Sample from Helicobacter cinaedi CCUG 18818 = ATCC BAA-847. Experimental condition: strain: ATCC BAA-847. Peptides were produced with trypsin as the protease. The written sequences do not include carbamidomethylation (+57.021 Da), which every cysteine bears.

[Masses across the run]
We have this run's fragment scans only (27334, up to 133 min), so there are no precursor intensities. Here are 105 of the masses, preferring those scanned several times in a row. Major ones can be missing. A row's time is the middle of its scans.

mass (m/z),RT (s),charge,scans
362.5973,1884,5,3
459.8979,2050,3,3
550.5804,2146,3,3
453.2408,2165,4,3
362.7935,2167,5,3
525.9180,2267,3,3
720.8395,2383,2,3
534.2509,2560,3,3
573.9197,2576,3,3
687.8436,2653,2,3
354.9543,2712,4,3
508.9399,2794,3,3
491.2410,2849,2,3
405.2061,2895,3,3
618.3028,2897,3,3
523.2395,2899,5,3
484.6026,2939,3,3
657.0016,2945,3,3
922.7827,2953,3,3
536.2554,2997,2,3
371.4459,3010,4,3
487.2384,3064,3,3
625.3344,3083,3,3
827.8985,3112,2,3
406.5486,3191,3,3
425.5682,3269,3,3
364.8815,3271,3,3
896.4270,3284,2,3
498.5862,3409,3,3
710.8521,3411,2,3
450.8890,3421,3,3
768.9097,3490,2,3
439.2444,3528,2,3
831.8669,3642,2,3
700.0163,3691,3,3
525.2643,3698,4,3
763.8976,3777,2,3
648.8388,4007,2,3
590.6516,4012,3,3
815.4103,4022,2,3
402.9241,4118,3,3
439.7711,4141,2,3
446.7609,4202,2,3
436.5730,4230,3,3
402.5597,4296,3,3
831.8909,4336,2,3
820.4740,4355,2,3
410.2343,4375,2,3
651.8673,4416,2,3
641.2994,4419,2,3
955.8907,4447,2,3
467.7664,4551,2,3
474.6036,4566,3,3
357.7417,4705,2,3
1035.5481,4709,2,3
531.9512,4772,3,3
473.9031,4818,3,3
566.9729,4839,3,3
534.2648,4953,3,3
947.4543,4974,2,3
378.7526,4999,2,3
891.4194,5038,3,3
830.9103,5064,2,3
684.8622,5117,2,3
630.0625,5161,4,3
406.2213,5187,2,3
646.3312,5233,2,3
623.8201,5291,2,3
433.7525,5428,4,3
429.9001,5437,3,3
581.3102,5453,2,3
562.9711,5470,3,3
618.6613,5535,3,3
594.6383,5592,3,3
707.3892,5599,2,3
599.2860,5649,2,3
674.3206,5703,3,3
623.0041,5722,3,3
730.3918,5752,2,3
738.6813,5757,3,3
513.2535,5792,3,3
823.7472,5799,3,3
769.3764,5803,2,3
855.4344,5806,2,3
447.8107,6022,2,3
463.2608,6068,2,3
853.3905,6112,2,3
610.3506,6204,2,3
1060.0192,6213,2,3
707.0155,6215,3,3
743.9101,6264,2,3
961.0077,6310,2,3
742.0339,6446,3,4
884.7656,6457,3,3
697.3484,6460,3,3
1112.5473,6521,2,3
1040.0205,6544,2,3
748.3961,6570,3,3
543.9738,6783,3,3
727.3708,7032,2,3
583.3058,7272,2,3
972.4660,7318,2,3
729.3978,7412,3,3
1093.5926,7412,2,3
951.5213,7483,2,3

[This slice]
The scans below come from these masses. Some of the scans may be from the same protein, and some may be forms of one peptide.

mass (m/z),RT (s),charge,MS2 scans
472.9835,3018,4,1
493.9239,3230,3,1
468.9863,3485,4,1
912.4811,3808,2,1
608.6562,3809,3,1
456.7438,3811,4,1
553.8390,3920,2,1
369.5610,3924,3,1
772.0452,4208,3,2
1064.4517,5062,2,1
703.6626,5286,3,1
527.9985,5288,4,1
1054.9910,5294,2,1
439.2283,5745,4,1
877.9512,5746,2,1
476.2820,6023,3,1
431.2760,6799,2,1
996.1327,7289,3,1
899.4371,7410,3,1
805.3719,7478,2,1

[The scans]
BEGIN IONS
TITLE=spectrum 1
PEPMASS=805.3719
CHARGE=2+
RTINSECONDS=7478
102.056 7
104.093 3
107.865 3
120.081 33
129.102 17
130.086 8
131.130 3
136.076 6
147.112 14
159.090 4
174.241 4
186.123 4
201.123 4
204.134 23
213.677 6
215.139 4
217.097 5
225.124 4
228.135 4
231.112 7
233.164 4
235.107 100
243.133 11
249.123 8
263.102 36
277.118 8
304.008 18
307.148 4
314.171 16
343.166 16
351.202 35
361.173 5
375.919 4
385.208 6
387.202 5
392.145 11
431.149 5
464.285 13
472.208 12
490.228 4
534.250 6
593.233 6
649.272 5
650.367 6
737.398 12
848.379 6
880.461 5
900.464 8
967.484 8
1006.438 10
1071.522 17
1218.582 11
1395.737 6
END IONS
Top hit: DFEFGNYSWIFGK
P(correct): 0.99
Assignments:
235.107: a2
263.102: b2
351.202: y3
120.081: F immonium
204.134: y2
1071.522: y9
129.102: y1-H2O
147.112: y1
464.285: y4
737.398: y6
392.145: b3
1218.582: y10
130.086: y1-NH3
249.123: FE-CO internal
277.118: FE internal
900.464: y7
102.056: E immonium
136.076: Y immonium
650.367: y5
387.202: SWI internal
159.090: W immonium
186.123: y2-H2O

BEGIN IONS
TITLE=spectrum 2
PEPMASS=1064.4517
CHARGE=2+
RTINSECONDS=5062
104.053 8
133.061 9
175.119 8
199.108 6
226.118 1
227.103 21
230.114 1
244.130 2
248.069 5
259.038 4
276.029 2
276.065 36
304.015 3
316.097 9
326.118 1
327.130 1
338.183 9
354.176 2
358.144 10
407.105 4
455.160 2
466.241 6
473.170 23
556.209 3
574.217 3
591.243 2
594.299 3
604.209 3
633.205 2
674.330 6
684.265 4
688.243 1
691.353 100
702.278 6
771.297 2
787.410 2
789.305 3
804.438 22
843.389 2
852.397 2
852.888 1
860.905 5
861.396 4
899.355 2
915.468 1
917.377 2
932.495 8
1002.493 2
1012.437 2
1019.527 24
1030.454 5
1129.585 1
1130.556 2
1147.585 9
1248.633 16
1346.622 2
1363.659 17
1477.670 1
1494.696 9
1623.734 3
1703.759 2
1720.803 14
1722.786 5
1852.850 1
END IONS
Top hit: DCMPEMDTQSQLPQQYR via the M+1 peak
P(correct): 0.99
Assignments:
691.353: y5
276.065: b2
1019.527: y8
473.170: PEMD internal
804.438: y6
227.103: PE internal
1363.659: y11
1248.633: y10
1720.803: y14
358.144: MPE internal
1147.585: y9
1494.696: y12
338.183: y2
175.119: y1
932.495: y7
104.053: M immonium
466.241: y3
702.278: PEMDTQ internal
674.330: y5-NH3
199.108: PE-CO internal
248.069: a2
860.905: y14++
407.105: b3
594.299: y4
574.217: PEMDT internal
1623.734: y13
787.410: y6-NH3
1346.622: y11-NH3
1130.556: y9-NH3
1002.493: y8-NH3
633.205: b5
354.176: PQQ internal
1703.759: y14-NH3
1477.670: y12-NH3
230.114: TQ internal
915.468: y7-NH3
1129.585: y9-H2O
226.118: PQ internal

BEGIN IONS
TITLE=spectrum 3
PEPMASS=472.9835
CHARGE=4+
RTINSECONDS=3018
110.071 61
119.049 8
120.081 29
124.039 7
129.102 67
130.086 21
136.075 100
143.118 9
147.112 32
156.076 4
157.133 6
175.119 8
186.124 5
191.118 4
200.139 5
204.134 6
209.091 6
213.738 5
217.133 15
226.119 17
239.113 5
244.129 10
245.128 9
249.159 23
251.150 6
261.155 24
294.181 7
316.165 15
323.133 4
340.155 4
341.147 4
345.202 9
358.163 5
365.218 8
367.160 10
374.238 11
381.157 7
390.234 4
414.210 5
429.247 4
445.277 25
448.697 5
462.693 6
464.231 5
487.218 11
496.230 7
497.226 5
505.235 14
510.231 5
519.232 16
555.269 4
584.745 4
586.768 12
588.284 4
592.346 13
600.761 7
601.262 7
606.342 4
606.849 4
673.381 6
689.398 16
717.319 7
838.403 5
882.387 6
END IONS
Top hit: YIHTM(ox)HTHYPFALNK
P(correct): 0.99
Assignments:
136.075: Y immonium
129.102: y1-H2O
110.071: H immonium
147.112: y1
120.081: F immonium
445.277: y4
261.155: y2
249.159: a2
130.086: y1-NH3
519.232: b8++
689.398: y6
316.165: PFA internal
217.133: PF-CO internal
592.346: y5
374.238: y3
244.129: y2-NH3
245.128: PF internal
345.202: y6++
601.262: b9++ M+1
600.761: b9++
251.150: IH internal
882.387: b7-H2O
414.210: b3
239.113: HT internal
510.231: b8-H2O++
429.247: PFAL internal

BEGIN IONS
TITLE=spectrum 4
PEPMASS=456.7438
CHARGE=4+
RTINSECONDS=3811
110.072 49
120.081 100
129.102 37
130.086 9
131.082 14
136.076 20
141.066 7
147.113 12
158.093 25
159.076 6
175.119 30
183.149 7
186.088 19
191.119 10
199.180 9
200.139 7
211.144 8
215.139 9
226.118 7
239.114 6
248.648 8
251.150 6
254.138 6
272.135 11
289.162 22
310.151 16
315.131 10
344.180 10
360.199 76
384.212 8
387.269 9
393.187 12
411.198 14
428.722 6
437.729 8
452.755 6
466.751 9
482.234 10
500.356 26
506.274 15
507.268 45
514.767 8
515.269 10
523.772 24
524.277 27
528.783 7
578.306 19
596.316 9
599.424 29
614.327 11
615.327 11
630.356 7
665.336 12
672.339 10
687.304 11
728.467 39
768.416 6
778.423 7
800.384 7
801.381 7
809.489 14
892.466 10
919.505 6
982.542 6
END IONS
Top hit: TAHTILTGHNLSAFANR
P(correct): 0.99
Assignments:
120.081: F immonium
360.199: y3
110.072: H immonium
507.268: y4
175.119: y1
524.277: b10++ M+1
158.093: y1-NH3
523.772: b10++
289.162: y2
578.306: y5
186.088: AN internal
310.151: b3
506.274: b5-H2O
131.082: TG-CO internal
411.198: b4
665.336: y6
393.187: b4-H2O
272.135: y2-NH3
515.269: y9++
892.466: y8
215.139: TI internal
466.751: b9++
514.767: b10-H2O++
437.729: y8-H2O++
778.423: y7
141.066: TG-H2O internal
254.138: y4++
159.076: TG internal
239.114: HT internal

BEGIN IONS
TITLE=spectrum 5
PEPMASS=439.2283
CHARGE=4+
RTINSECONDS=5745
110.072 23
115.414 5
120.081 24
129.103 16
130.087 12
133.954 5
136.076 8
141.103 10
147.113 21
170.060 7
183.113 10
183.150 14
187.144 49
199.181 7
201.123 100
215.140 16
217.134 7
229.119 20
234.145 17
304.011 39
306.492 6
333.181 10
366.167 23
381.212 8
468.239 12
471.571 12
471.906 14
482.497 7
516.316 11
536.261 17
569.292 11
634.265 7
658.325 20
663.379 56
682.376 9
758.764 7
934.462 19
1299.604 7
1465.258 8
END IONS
Top hit: DLLPPFHHDLTSFSK
P(correct): 0.99
Assignments:
201.123: a2
187.144: LT-CO internal
120.081: F immonium
110.072: H immonium
147.113: y1
658.325: y11++
229.119: b2
934.462: y8
536.261: y9++
234.145: y2
129.103: y1-H2O
215.140: LT internal
471.906: y12+++ M+1
468.239: y4
471.571: y12+++
130.087: y1-NH3
569.292: y5
333.181: y6-NH3++
682.376: y6
381.212: y3

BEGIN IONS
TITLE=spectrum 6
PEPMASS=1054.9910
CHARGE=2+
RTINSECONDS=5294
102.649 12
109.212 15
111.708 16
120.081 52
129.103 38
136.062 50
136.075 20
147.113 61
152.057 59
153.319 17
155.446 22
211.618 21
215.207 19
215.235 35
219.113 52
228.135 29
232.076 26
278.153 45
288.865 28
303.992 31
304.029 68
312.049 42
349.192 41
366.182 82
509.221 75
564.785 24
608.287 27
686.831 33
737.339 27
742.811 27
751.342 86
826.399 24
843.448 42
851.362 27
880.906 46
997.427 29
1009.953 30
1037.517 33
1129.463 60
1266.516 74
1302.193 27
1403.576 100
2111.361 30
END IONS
Top hit: AFFLNIHHYDNEVCAMK
P(correct): 0.99
Assignments:
1403.576: y11
751.342: b12++
366.182: b3
509.221: y4
1266.516: y10
147.113: y1
1129.463: y9
120.081: F immonium
219.113: b2
880.906: b14++
278.153: y2
843.448: b7
349.192: y3
129.103: y1-H2O
686.831: b11++
228.135: LN internal
737.339: y6
608.287: y5
851.362: y7
232.076: CA internal
136.075: Y immonium

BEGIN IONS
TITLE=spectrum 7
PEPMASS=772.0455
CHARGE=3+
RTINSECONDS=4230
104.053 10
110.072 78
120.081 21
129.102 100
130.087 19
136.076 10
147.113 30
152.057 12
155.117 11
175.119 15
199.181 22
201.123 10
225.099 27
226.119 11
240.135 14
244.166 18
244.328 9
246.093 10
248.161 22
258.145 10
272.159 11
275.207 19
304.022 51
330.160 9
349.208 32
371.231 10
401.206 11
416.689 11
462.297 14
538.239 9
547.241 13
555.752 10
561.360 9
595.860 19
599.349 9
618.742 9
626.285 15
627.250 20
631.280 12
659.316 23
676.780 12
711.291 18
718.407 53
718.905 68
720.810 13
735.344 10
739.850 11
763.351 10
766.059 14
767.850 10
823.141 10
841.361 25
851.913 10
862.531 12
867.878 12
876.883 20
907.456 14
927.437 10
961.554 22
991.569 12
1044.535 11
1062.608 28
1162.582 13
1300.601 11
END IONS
Top hit: HSSLSNHSQDCVSLEAVITTK via the M+1 peak
P(correct): 0.99
Assignments:
129.102: y1-H2O
110.072: H immonium
349.208: y3
147.113: y1
225.099: b2
841.361: b15++
248.161: y2
961.554: y9
876.883: b16++
627.250: b11++
130.087: y1-NH3
711.291: b13-H2O++
626.285: b6
462.297: y4
547.241: b10++
867.878: b16-H2O++
676.780: b12++
416.689: b8-H2O++
401.206: SLEA internal
763.351: b7
618.742: b11-NH3++
538.239: b10-H2O++
561.360: y5

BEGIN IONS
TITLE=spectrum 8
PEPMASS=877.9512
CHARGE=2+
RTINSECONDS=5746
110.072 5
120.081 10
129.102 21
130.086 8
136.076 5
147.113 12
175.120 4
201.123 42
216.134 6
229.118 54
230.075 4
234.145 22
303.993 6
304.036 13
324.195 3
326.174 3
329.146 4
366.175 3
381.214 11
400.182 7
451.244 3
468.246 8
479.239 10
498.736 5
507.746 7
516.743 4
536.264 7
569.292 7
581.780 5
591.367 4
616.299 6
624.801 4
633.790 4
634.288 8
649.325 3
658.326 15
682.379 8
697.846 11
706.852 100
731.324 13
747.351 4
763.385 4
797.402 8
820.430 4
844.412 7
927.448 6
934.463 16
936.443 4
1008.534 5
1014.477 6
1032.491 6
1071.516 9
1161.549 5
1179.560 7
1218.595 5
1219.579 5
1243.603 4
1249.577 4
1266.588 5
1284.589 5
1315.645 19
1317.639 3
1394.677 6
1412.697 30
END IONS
Top hit: DLLPPFHHDLTSFSK via the M+1 peak
P(correct): 0.99
Assignments:
706.852: y12++
229.118: b2
201.123: a2
1412.697: y12
234.145: y2
129.102: y1-H2O
1315.645: y11
934.463: y8
658.326: y11++
731.324: PPFHHD internal
147.113: y1
381.214: y3
697.846: y12-H2O++
479.239: PPFH internal
120.081: F immonium
1071.516: y9
797.402: y7
468.246: y4
130.086: y1-NH3
682.379: y6
569.292: y5
536.264: y9++
216.134: y2-H2O
1394.677: y12-H2O
616.299: PPFHH internal
1218.595: y10
110.072: H immonium
763.385: y13++
820.430: b7
649.325: y11-H2O++
366.175: HDL internal
324.195: b3-H2O

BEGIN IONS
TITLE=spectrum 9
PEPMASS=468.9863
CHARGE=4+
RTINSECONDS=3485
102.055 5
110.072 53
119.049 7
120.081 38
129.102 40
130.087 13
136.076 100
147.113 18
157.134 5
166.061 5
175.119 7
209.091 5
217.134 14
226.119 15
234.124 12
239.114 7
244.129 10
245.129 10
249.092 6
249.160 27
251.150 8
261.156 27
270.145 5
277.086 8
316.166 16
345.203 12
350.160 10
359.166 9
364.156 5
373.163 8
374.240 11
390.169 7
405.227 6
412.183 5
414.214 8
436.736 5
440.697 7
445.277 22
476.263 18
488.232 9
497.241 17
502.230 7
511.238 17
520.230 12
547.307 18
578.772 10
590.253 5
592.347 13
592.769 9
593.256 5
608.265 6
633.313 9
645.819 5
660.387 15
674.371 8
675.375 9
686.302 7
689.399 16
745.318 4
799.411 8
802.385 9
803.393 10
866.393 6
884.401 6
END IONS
Compared with scan 3, the neutral mass is about 15.99 Da lighter. Shared peaks include scan 3's b3, y1, y2, y3, y4, y5, y6 and y6++. Shifted by that mass, divided by the ion's charge: that scan's b8++ to 511.238, b9++ to 592.769.
Top hit: YIHTMHTHYPFALNK
P(correct): 0.99
Assignments:
136.076: Y immonium
110.072: H immonium
129.102: y1-H2O
120.081: F immonium
261.156: y2
249.160: a2
445.277: y4
147.113: y1
511.238: b8++
316.166: PFA internal
689.399: y6
217.134: PF-CO internal
130.087: y1-NH3
592.347: y5
345.203: y6++
374.240: y3
244.129: y2-NH3
245.129: PF internal
592.769: b9++
414.214: b3
251.150: IH internal
502.230: b8-H2O++
239.114: HT internal
866.393: b7-H2O

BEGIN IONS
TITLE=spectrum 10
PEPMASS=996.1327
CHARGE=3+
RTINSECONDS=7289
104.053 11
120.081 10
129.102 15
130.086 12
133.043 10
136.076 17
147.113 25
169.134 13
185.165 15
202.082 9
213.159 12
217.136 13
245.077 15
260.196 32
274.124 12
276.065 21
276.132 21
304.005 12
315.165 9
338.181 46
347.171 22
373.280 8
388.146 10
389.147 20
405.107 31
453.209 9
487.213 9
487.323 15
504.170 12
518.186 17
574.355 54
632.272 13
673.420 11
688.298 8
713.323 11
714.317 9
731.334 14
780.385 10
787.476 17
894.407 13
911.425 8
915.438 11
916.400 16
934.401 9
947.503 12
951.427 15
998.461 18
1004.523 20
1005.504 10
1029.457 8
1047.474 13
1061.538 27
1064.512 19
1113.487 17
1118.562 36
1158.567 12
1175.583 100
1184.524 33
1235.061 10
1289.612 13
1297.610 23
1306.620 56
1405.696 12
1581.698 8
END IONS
Top hit: LMSNADVYGILCDEVMGGGGCNVSNILK
P(correct): 0.99
Assignments:
1175.583: y12
1306.620: y13
574.355: y5
1118.562: y11
260.196: y2
405.107: CDE internal
1061.538: y10
147.113: y1
276.065: CD internal
1004.523: y9
389.147: LCD internal
1064.512: b10
787.476: y7
136.076: Y immonium
487.323: y4
129.102: y1-H2O
245.077: DE internal
951.427: b9
731.334: b7
1047.474: b10-NH3
1289.612: y13-NH3
632.272: b6
217.136: a2
894.407: b8
1405.696: y14
1158.567: y12-NH3
130.086: y1-NH3
947.503: y8
274.124: LC internal
104.053: M immonium
673.420: y6
713.323: b7-H2O
388.146: SNAD internal
133.043: C(cam) immonium
934.401: b9-NH3
714.317: b7-NH3
202.082: SN internal
315.165: SNI internal
1581.698: b14
373.280: y3

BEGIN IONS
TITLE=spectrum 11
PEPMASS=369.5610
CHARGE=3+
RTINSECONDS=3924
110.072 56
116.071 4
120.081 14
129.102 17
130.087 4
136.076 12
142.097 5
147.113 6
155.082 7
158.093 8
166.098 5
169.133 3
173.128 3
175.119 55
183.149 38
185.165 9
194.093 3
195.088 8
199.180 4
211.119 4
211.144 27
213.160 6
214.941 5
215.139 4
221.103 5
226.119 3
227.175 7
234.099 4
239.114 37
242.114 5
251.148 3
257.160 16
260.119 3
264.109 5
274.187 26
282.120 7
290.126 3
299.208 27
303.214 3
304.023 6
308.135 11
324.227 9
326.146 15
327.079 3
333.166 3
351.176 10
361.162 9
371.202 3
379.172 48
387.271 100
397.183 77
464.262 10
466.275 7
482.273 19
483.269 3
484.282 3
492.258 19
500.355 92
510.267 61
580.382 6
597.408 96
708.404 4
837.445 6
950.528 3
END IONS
Top hit: HTSALPLIVR
P(correct): 0.99
Assignments:
387.271: y3
597.408: y5
500.355: y4
397.183: b4
510.267: b5
110.072: H immonium
175.119: y1
379.172: b4-H2O
183.149: LP-CO internal
239.114: b2
299.208: y5++
211.144: LP internal
274.187: y2
482.273: a5
492.258: b5-H2O
257.160: y2-NH3
326.146: b3
308.135: b3-H2O
324.227: LPL internal
185.165: IV-CO internal
158.093: y1-NH3
227.175: LI internal
580.382: y5-NH3
213.160: IV internal
221.103: b2-H2O
211.119: a2
199.180: LI-CO internal

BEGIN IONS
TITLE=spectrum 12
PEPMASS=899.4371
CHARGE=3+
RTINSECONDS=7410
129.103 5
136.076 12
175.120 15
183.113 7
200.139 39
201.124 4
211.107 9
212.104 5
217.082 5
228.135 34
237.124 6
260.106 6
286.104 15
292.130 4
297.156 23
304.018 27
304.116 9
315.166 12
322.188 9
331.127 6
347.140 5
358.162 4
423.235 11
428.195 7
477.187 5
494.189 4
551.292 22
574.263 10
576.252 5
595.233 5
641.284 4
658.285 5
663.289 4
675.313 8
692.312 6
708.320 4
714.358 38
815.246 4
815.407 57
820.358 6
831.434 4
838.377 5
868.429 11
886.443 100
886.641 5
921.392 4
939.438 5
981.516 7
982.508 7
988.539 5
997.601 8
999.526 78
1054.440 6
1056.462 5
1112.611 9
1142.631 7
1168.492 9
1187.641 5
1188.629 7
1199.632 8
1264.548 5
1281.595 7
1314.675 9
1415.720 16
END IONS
Top hit: NLSMQTYTDNITDSLLATYQTFR
P(correct): 0.99
Assignments:
886.443: y7
999.526: y8
815.407: y6
200.139: a2
714.358: y5
228.135: b2
297.156: b3-H2O
551.292: y4
1415.720: y12
286.104: TDS-H2O internal
175.120: y1
136.076: Y immonium
315.166: b3
868.429: y7-H2O
423.235: y3
574.263: b5
322.188: y2
1314.675: y11
1168.492: b10
211.107: b2-NH3
1112.611: y9
304.116: TDS internal
1199.632: y10
675.313: b6
183.113: LS-H2O internal
982.508: y8-NH3
981.516: y8-H2O
428.195: b4-H2O
331.127: TDN internal
820.358: b7-H2O
260.106: MQ internal
347.140: SMQ internal
658.285: b6-NH3
1264.548: b11-NH3
217.082: TD internal
838.377: b7
494.189: YTDN internal
292.130: YQ internal
201.124: LS internal

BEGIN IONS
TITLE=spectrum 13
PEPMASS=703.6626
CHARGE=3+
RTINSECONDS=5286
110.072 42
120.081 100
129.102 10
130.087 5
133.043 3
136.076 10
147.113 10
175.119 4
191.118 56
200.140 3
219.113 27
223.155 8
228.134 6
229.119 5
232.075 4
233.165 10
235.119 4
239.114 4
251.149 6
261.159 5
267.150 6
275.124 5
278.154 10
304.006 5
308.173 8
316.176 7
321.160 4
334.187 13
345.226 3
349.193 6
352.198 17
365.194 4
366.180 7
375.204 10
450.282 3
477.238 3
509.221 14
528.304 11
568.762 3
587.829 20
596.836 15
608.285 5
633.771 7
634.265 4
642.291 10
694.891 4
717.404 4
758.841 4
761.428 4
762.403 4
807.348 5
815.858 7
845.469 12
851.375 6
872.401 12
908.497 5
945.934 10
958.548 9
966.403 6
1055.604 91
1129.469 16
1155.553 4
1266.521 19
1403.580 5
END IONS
Same neutral mass as scan 6, in a different charge state and at about the same time. The peaks in common include scan 6's y2, y3, y4, y5, y7, y9, y10 and y11.
Top hit: AFFLNIHHYDNEVCAMK
P(correct): 0.99
Assignments:
120.081: F immonium
191.118: a2
110.072: H immonium
219.113: b2
1266.521: y10
1129.469: y9
509.221: y4
872.401: y14++
945.934: y15++
129.102: y1-H2O
375.204: FLN internal
233.165: FL-CO internal
278.154: y2
147.113: y1
136.076: Y immonium
223.155: IH-CO internal
815.858: y13++
633.771: y10++
366.180: b3
349.193: y3
851.375: y7
228.134: LN internal
251.149: IH internal
966.403: y8
608.285: y5
275.124: HH internal
261.159: FL internal
130.087: y1-NH3
807.348: y13-NH3++
1403.580: y11
229.119: EV internal
365.194: NIH internal
232.075: CA internal
758.841: y12++
200.140: LN-CO internal
133.043: C(cam) immonium
Looks chimeric with: LTHPLQQMLGLR, 2+, precursor 703.90. Ions: y1 175.119, y3 345.226, b3 352.198, y6 717.404, y7 845.469, y8 958.548, y9 1055.604

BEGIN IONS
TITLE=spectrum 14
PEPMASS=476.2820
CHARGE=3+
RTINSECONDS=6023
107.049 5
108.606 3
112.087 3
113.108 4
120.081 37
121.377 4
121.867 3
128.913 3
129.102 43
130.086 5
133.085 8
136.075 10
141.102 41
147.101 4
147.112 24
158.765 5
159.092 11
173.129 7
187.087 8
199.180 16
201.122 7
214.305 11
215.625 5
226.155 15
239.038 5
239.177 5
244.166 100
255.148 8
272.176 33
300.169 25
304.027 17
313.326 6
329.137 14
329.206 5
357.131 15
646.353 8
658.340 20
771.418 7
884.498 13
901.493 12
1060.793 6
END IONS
Top hit: IWLIKDSVLDPK
P(correct): 0.80
Assignments:
244.166: y2
129.102: y1-H2O
272.176: a2
300.169: b2
147.112: y1
226.155: y2-H2O
901.493: y8
159.092: W immonium
130.086: y1-NH3

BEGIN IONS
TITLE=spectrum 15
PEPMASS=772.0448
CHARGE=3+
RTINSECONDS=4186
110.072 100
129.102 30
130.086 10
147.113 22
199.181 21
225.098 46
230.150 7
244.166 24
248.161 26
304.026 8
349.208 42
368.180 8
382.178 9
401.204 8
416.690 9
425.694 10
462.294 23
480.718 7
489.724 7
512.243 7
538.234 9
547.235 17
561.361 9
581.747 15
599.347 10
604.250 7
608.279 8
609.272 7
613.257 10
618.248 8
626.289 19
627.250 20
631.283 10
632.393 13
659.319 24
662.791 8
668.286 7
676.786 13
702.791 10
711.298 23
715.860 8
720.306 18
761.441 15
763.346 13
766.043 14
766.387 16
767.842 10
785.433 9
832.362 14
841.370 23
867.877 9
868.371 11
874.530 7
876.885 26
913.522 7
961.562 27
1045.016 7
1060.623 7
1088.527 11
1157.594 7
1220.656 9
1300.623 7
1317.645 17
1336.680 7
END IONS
Top hit: HSSLSNHSQDCVSLEAVITTK via the M+1 peak
P(correct): 0.99
Assignments:
110.072: H immonium
225.098: b2
349.208: y3
129.102: y1-H2O
961.562: y9
876.885: b16++
248.161: y2
462.294: y4
841.370: b15++
711.298: b13-H2O++
147.113: y1
627.250: b11++
626.289: b6
720.306: b13++
547.235: b10++
761.441: y7
832.362: b8-H2O
676.786: b12++
632.393: y6
763.346: b7
1088.527: y20++
868.371: b16-NH3++
130.086: y1-NH3
425.694: b8++
767.842: b14-H2O++
538.234: b10-H2O++
1220.656: y11
561.361: y5
382.178: b7++
867.877: b16-H2O++
416.690: b8-H2O++
608.279: b6-H2O
401.204: SLEA internal
618.248: b11-H2O++
1060.623: y10
230.150: y2-H2O
480.718: b9-H2O++
489.724: b9++
874.530: y8
1045.016: y19++
512.243: b5

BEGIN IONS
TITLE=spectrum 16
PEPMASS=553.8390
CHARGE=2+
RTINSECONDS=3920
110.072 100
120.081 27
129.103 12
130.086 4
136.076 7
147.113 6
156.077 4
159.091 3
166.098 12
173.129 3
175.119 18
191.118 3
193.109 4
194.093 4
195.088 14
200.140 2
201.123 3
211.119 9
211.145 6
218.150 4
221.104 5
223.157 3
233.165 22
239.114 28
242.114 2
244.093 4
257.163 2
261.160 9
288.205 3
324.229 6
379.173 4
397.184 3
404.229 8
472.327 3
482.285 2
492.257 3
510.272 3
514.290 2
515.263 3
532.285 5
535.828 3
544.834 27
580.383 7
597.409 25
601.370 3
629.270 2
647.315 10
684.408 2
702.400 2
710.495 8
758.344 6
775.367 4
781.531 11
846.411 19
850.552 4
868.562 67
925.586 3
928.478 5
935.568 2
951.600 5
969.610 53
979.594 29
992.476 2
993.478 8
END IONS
The same neutral mass as scan 11, in a different charge state and at about the same time. Recurring here: scan 11's b2, b4, b5, y1 and y5.
Top hit: HTSALPLIVR
P(correct): 0.99
Assignments:
110.072: H immonium
868.562: y8
969.610: y9
239.114: b2
544.834: precursor-H2O++
597.409: y5
175.119: y1
781.531: y7
211.119: a2
710.495: y6
580.383: y5-NH3
211.145: LP internal
324.229: LPL internal
221.104: b2-H2O
951.600: y9-H2O
379.173: b4-H2O
850.552: y8-H2O
510.272: b5
492.257: b5-H2O
397.184: b4
702.400: b7-H2O
257.163: y2-NH3

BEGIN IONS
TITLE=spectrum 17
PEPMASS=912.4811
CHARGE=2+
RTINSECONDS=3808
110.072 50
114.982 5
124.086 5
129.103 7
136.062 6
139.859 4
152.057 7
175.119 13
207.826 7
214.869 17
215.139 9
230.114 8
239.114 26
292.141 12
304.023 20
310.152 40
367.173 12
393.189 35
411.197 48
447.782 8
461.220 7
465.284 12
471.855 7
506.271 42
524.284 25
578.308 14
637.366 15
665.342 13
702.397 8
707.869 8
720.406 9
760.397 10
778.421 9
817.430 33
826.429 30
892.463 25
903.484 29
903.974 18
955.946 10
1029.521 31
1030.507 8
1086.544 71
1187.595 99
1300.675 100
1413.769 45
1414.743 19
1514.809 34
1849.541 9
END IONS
Same neutral mass as scan 4, at another charge and at about the same time. Shared peaks include scan 4's b3, b4, y1, y5, y6, y7 and y8.
Top hit: TAHTILTGHNLSAFANR
P(correct): 0.99
Assignments:
1300.675: y12
1187.595: y11
1086.544: y10
110.072: H immonium
411.197: b4
1413.769: y13
506.271: b5-H2O
310.152: b3
393.189: b4-H2O
1514.809: y14
817.430: y15-H2O++
1029.521: y9
826.429: y15++
903.484: precursor-H2O++
239.114: HT internal
892.463: y8
524.284: b5
903.974: precursor-NH3++
637.366: b6
578.308: y5
665.342: y6
175.119: y1
465.284: HTIL internal
292.141: b3-H2O
215.139: TI internal
720.406: b7-H2O
778.421: y7

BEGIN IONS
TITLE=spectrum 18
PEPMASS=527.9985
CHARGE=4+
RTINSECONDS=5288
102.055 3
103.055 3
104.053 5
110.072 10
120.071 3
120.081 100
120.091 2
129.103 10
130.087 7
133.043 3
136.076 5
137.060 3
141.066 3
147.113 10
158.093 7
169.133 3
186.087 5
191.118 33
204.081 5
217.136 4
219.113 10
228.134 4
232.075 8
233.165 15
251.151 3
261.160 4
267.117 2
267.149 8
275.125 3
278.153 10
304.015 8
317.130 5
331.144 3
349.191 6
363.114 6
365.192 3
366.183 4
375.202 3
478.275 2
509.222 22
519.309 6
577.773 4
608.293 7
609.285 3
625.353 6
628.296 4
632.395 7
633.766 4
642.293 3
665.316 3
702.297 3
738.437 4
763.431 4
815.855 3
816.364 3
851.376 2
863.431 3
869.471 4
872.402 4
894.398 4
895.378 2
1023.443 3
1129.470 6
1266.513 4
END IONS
The same neutral mass as scan 13, at another charge and at about the same time. The peaks in common include that scan's y3, y4, y5, y7, y9, y10++, y13++ and y14++.
Top hit: AFFLNIHHYDNEVCAMK
P(correct): 0.99
Assignments:
120.081: F immonium
191.118: a2
509.222: y4
233.165: FL-CO internal
278.153: y2
129.103: y1-H2O
110.072: H immonium
147.113: y1
219.113: b2
232.075: CA internal
608.293: y5
130.087: y1-NH3
349.191: y3
363.114: CAM internal
1129.470: y9
136.076: Y immonium
104.053: M immonium
204.081: CA-CO internal
366.183: b3
228.134: LN internal
261.160: FL internal
872.402: y14++
633.766: y10++
275.125: HH internal
375.202: FLN internal
133.043: C(cam) immonium
702.297: y11++
102.055: E immonium
365.192: NIH internal
251.151: IH internal
331.144: VCA internal
816.364: y13++ M+1
815.855: y13++
851.376: y7
478.275: LNIH internal

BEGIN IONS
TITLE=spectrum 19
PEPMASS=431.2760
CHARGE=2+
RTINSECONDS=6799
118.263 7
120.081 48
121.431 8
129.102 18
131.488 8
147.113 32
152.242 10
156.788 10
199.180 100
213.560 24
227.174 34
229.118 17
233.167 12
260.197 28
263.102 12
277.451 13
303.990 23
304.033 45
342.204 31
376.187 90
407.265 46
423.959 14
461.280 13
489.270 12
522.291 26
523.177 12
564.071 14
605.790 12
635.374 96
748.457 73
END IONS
Top hit: ILLDFLK
P(correct): 0.99
Assignments:
199.180: a2
635.374: y5
376.187: LDF internal
748.457: y6
120.081: F immonium
407.265: y3
227.174: b2
147.113: y1
342.204: LLD internal
260.197: y2
522.291: y4
129.102: y1-H2O
229.118: LD internal
489.270: LLDF internal
263.102: DF internal

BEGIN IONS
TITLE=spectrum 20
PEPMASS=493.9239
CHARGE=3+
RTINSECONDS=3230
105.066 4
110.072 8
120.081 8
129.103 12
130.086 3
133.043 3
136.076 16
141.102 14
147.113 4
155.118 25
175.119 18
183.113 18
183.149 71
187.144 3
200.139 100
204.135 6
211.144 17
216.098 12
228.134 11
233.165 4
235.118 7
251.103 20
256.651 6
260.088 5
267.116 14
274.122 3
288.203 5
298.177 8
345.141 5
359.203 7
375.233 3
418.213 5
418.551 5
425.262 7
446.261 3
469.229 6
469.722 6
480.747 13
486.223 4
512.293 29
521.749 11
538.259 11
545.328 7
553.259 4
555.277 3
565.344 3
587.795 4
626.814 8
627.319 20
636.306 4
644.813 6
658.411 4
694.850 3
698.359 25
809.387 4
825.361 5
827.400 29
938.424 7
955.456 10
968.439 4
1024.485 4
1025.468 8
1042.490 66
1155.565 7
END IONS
Top hit: NIPISQEADSHLR
P(correct): 0.99
Assignments:
200.139: a2
183.149: IP-CO internal
1042.490: y9
827.400: y7
512.293: y4
698.359: y6
627.319: y5
175.119: y1
211.144: IP internal
216.098: SQ internal
228.134: b2
521.749: y9++
955.456: y8
1025.468: y9-NH3
626.814: y11++
298.177: PIS internal
110.072: H immonium
1155.565: y10
425.262: y3
938.424: y8-NH3
469.722: y8-NH3++
644.813: b12-NH3++
469.229: y8-H2O++
256.651: y4++
288.203: y2
418.551: y11+++ M+1
418.213: y11+++
345.141: SQE internal
1024.485: y9-H2O
809.387: y7-H2O
555.277: PISQE internal

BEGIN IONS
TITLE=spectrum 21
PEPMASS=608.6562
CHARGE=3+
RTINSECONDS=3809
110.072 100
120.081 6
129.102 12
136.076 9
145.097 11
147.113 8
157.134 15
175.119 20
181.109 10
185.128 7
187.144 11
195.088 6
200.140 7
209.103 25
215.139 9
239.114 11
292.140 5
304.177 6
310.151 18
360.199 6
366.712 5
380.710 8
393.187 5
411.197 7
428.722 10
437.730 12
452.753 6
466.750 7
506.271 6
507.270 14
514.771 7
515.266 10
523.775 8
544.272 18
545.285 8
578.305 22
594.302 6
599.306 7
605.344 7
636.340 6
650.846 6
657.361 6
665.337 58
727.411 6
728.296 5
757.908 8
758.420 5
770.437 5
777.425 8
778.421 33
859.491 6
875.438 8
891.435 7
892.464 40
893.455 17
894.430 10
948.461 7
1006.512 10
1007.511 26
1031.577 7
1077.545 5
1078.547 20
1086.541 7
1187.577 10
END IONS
Same neutral mass as scan 4, in a different charge state and at about the same time. The peaks in common include that scan's y1, y3, y4, y5, y6, y7, y8 and y9++.
Top hit: TAHTILTGHNLSAFANR
P(correct): 0.99
Assignments:
110.072: H immonium
665.337: y6
892.464: y8
778.421: y7
209.103: AH internal
578.305: y5
175.119: y1
310.151: b3
507.270: y4
437.730: y8-H2O++
187.144: TI-CO internal
239.114: HT internal
145.097: a2
181.109: AH-CO internal
515.266: y9++
215.139: TI internal
523.775: b10++
757.908: y14++
380.710: y7-H2O++
777.425: b8-H2O
875.438: y8-NH3
1086.541: y10
411.197: b4
514.771: b10-H2O++
466.750: b9++
120.081: F immonium
650.846: y12++
506.271: b5-H2O
195.088: GH internal
360.199: y3
594.302: y11++
393.187: b4-H2O
292.140: b3-H2O

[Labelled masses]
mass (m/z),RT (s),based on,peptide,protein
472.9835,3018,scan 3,YIHTM(ox)HTHYPFALNK,Inner membrane protein (A0AAI8QGV8)
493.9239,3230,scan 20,NIPISQEADSHLR,Inner membrane protein (A0AAI8QGV8)
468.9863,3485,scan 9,YIHTMHTHYPFALNK,Inner membrane protein (A0AAI8QGV8)
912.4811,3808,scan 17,TAHTILTGHNLSAFANR,Inner membrane protein (A0AAI8QGV8)
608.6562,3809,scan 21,TAHTILTGHNLSAFANR,Inner membrane protein (A0AAI8QGV8)
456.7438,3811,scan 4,TAHTILTGHNLSAFANR,Inner membrane protein (A0AAI8QGV8)
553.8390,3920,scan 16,HTSALPLIVR,Inner membrane protein (A0AAI8QGV8)
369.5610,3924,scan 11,HTSALPLIVR,Inner membrane protein (A0AAI8QGV8)
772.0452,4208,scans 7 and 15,HSSLSNHSQDCVSLEAVITTK via the M+1 peak,Inner membrane protein (A0AAI8QGV8)
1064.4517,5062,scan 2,DCMPEMDTQSQLPQQYR via the M+1 peak,Inner membrane protein (A0AAI8QGV8)
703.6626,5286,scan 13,AFFLNIHHYDNEVCAMK,Inner membrane protein (A0AAI8QGV8)
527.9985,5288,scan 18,AFFLNIHHYDNEVCAMK,Inner membrane protein (A0AAI8QGV8)
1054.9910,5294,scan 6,AFFLNIHHYDNEVCAMK,Inner membrane protein (A0AAI8QGV8)
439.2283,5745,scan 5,DLLPPFHHDLTSFSK,Inner membrane protein (A0AAI8QGV8)
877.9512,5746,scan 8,DLLPPFHHDLTSFSK via the M+1 peak,Inner membrane protein (A0AAI8QGV8)
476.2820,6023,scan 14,IWLIKDSVLDPK (uncertain),"Inner membrane protein (A0AAI8QGV8), if the peptide is right"
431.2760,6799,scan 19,ILLDFLK,Inner membrane protein (A0AAI8QGV8)
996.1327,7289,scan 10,LMSNADVYGILCDEVMGGGGCNVSNILK,Inner membrane protein (A0AAI8QGV8)
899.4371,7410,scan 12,NLSMQTYTDNITDSLLATYQTFR,Inner membrane protein (A0AAI8QGV8)
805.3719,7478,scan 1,DFEFGNYSWIFGK,Inner membrane protein (A0AAI8QGV8)

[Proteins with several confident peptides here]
- Scans 1, 2, 3, 4, 5, 6, 7, 8, 9, 10, 11, 12, 13, 15, 16, 17, 18, 19, 20 and 21: 12 peptides of Inner membrane protein (HCBAA847_0906, A0AAI8QGV8). These scans cover residues 220-240, 510-537, 588-627, 706-718, 731-740, 753-801, 805-811 and 868-895 of its 958 residues. Scan 14 may belong here too.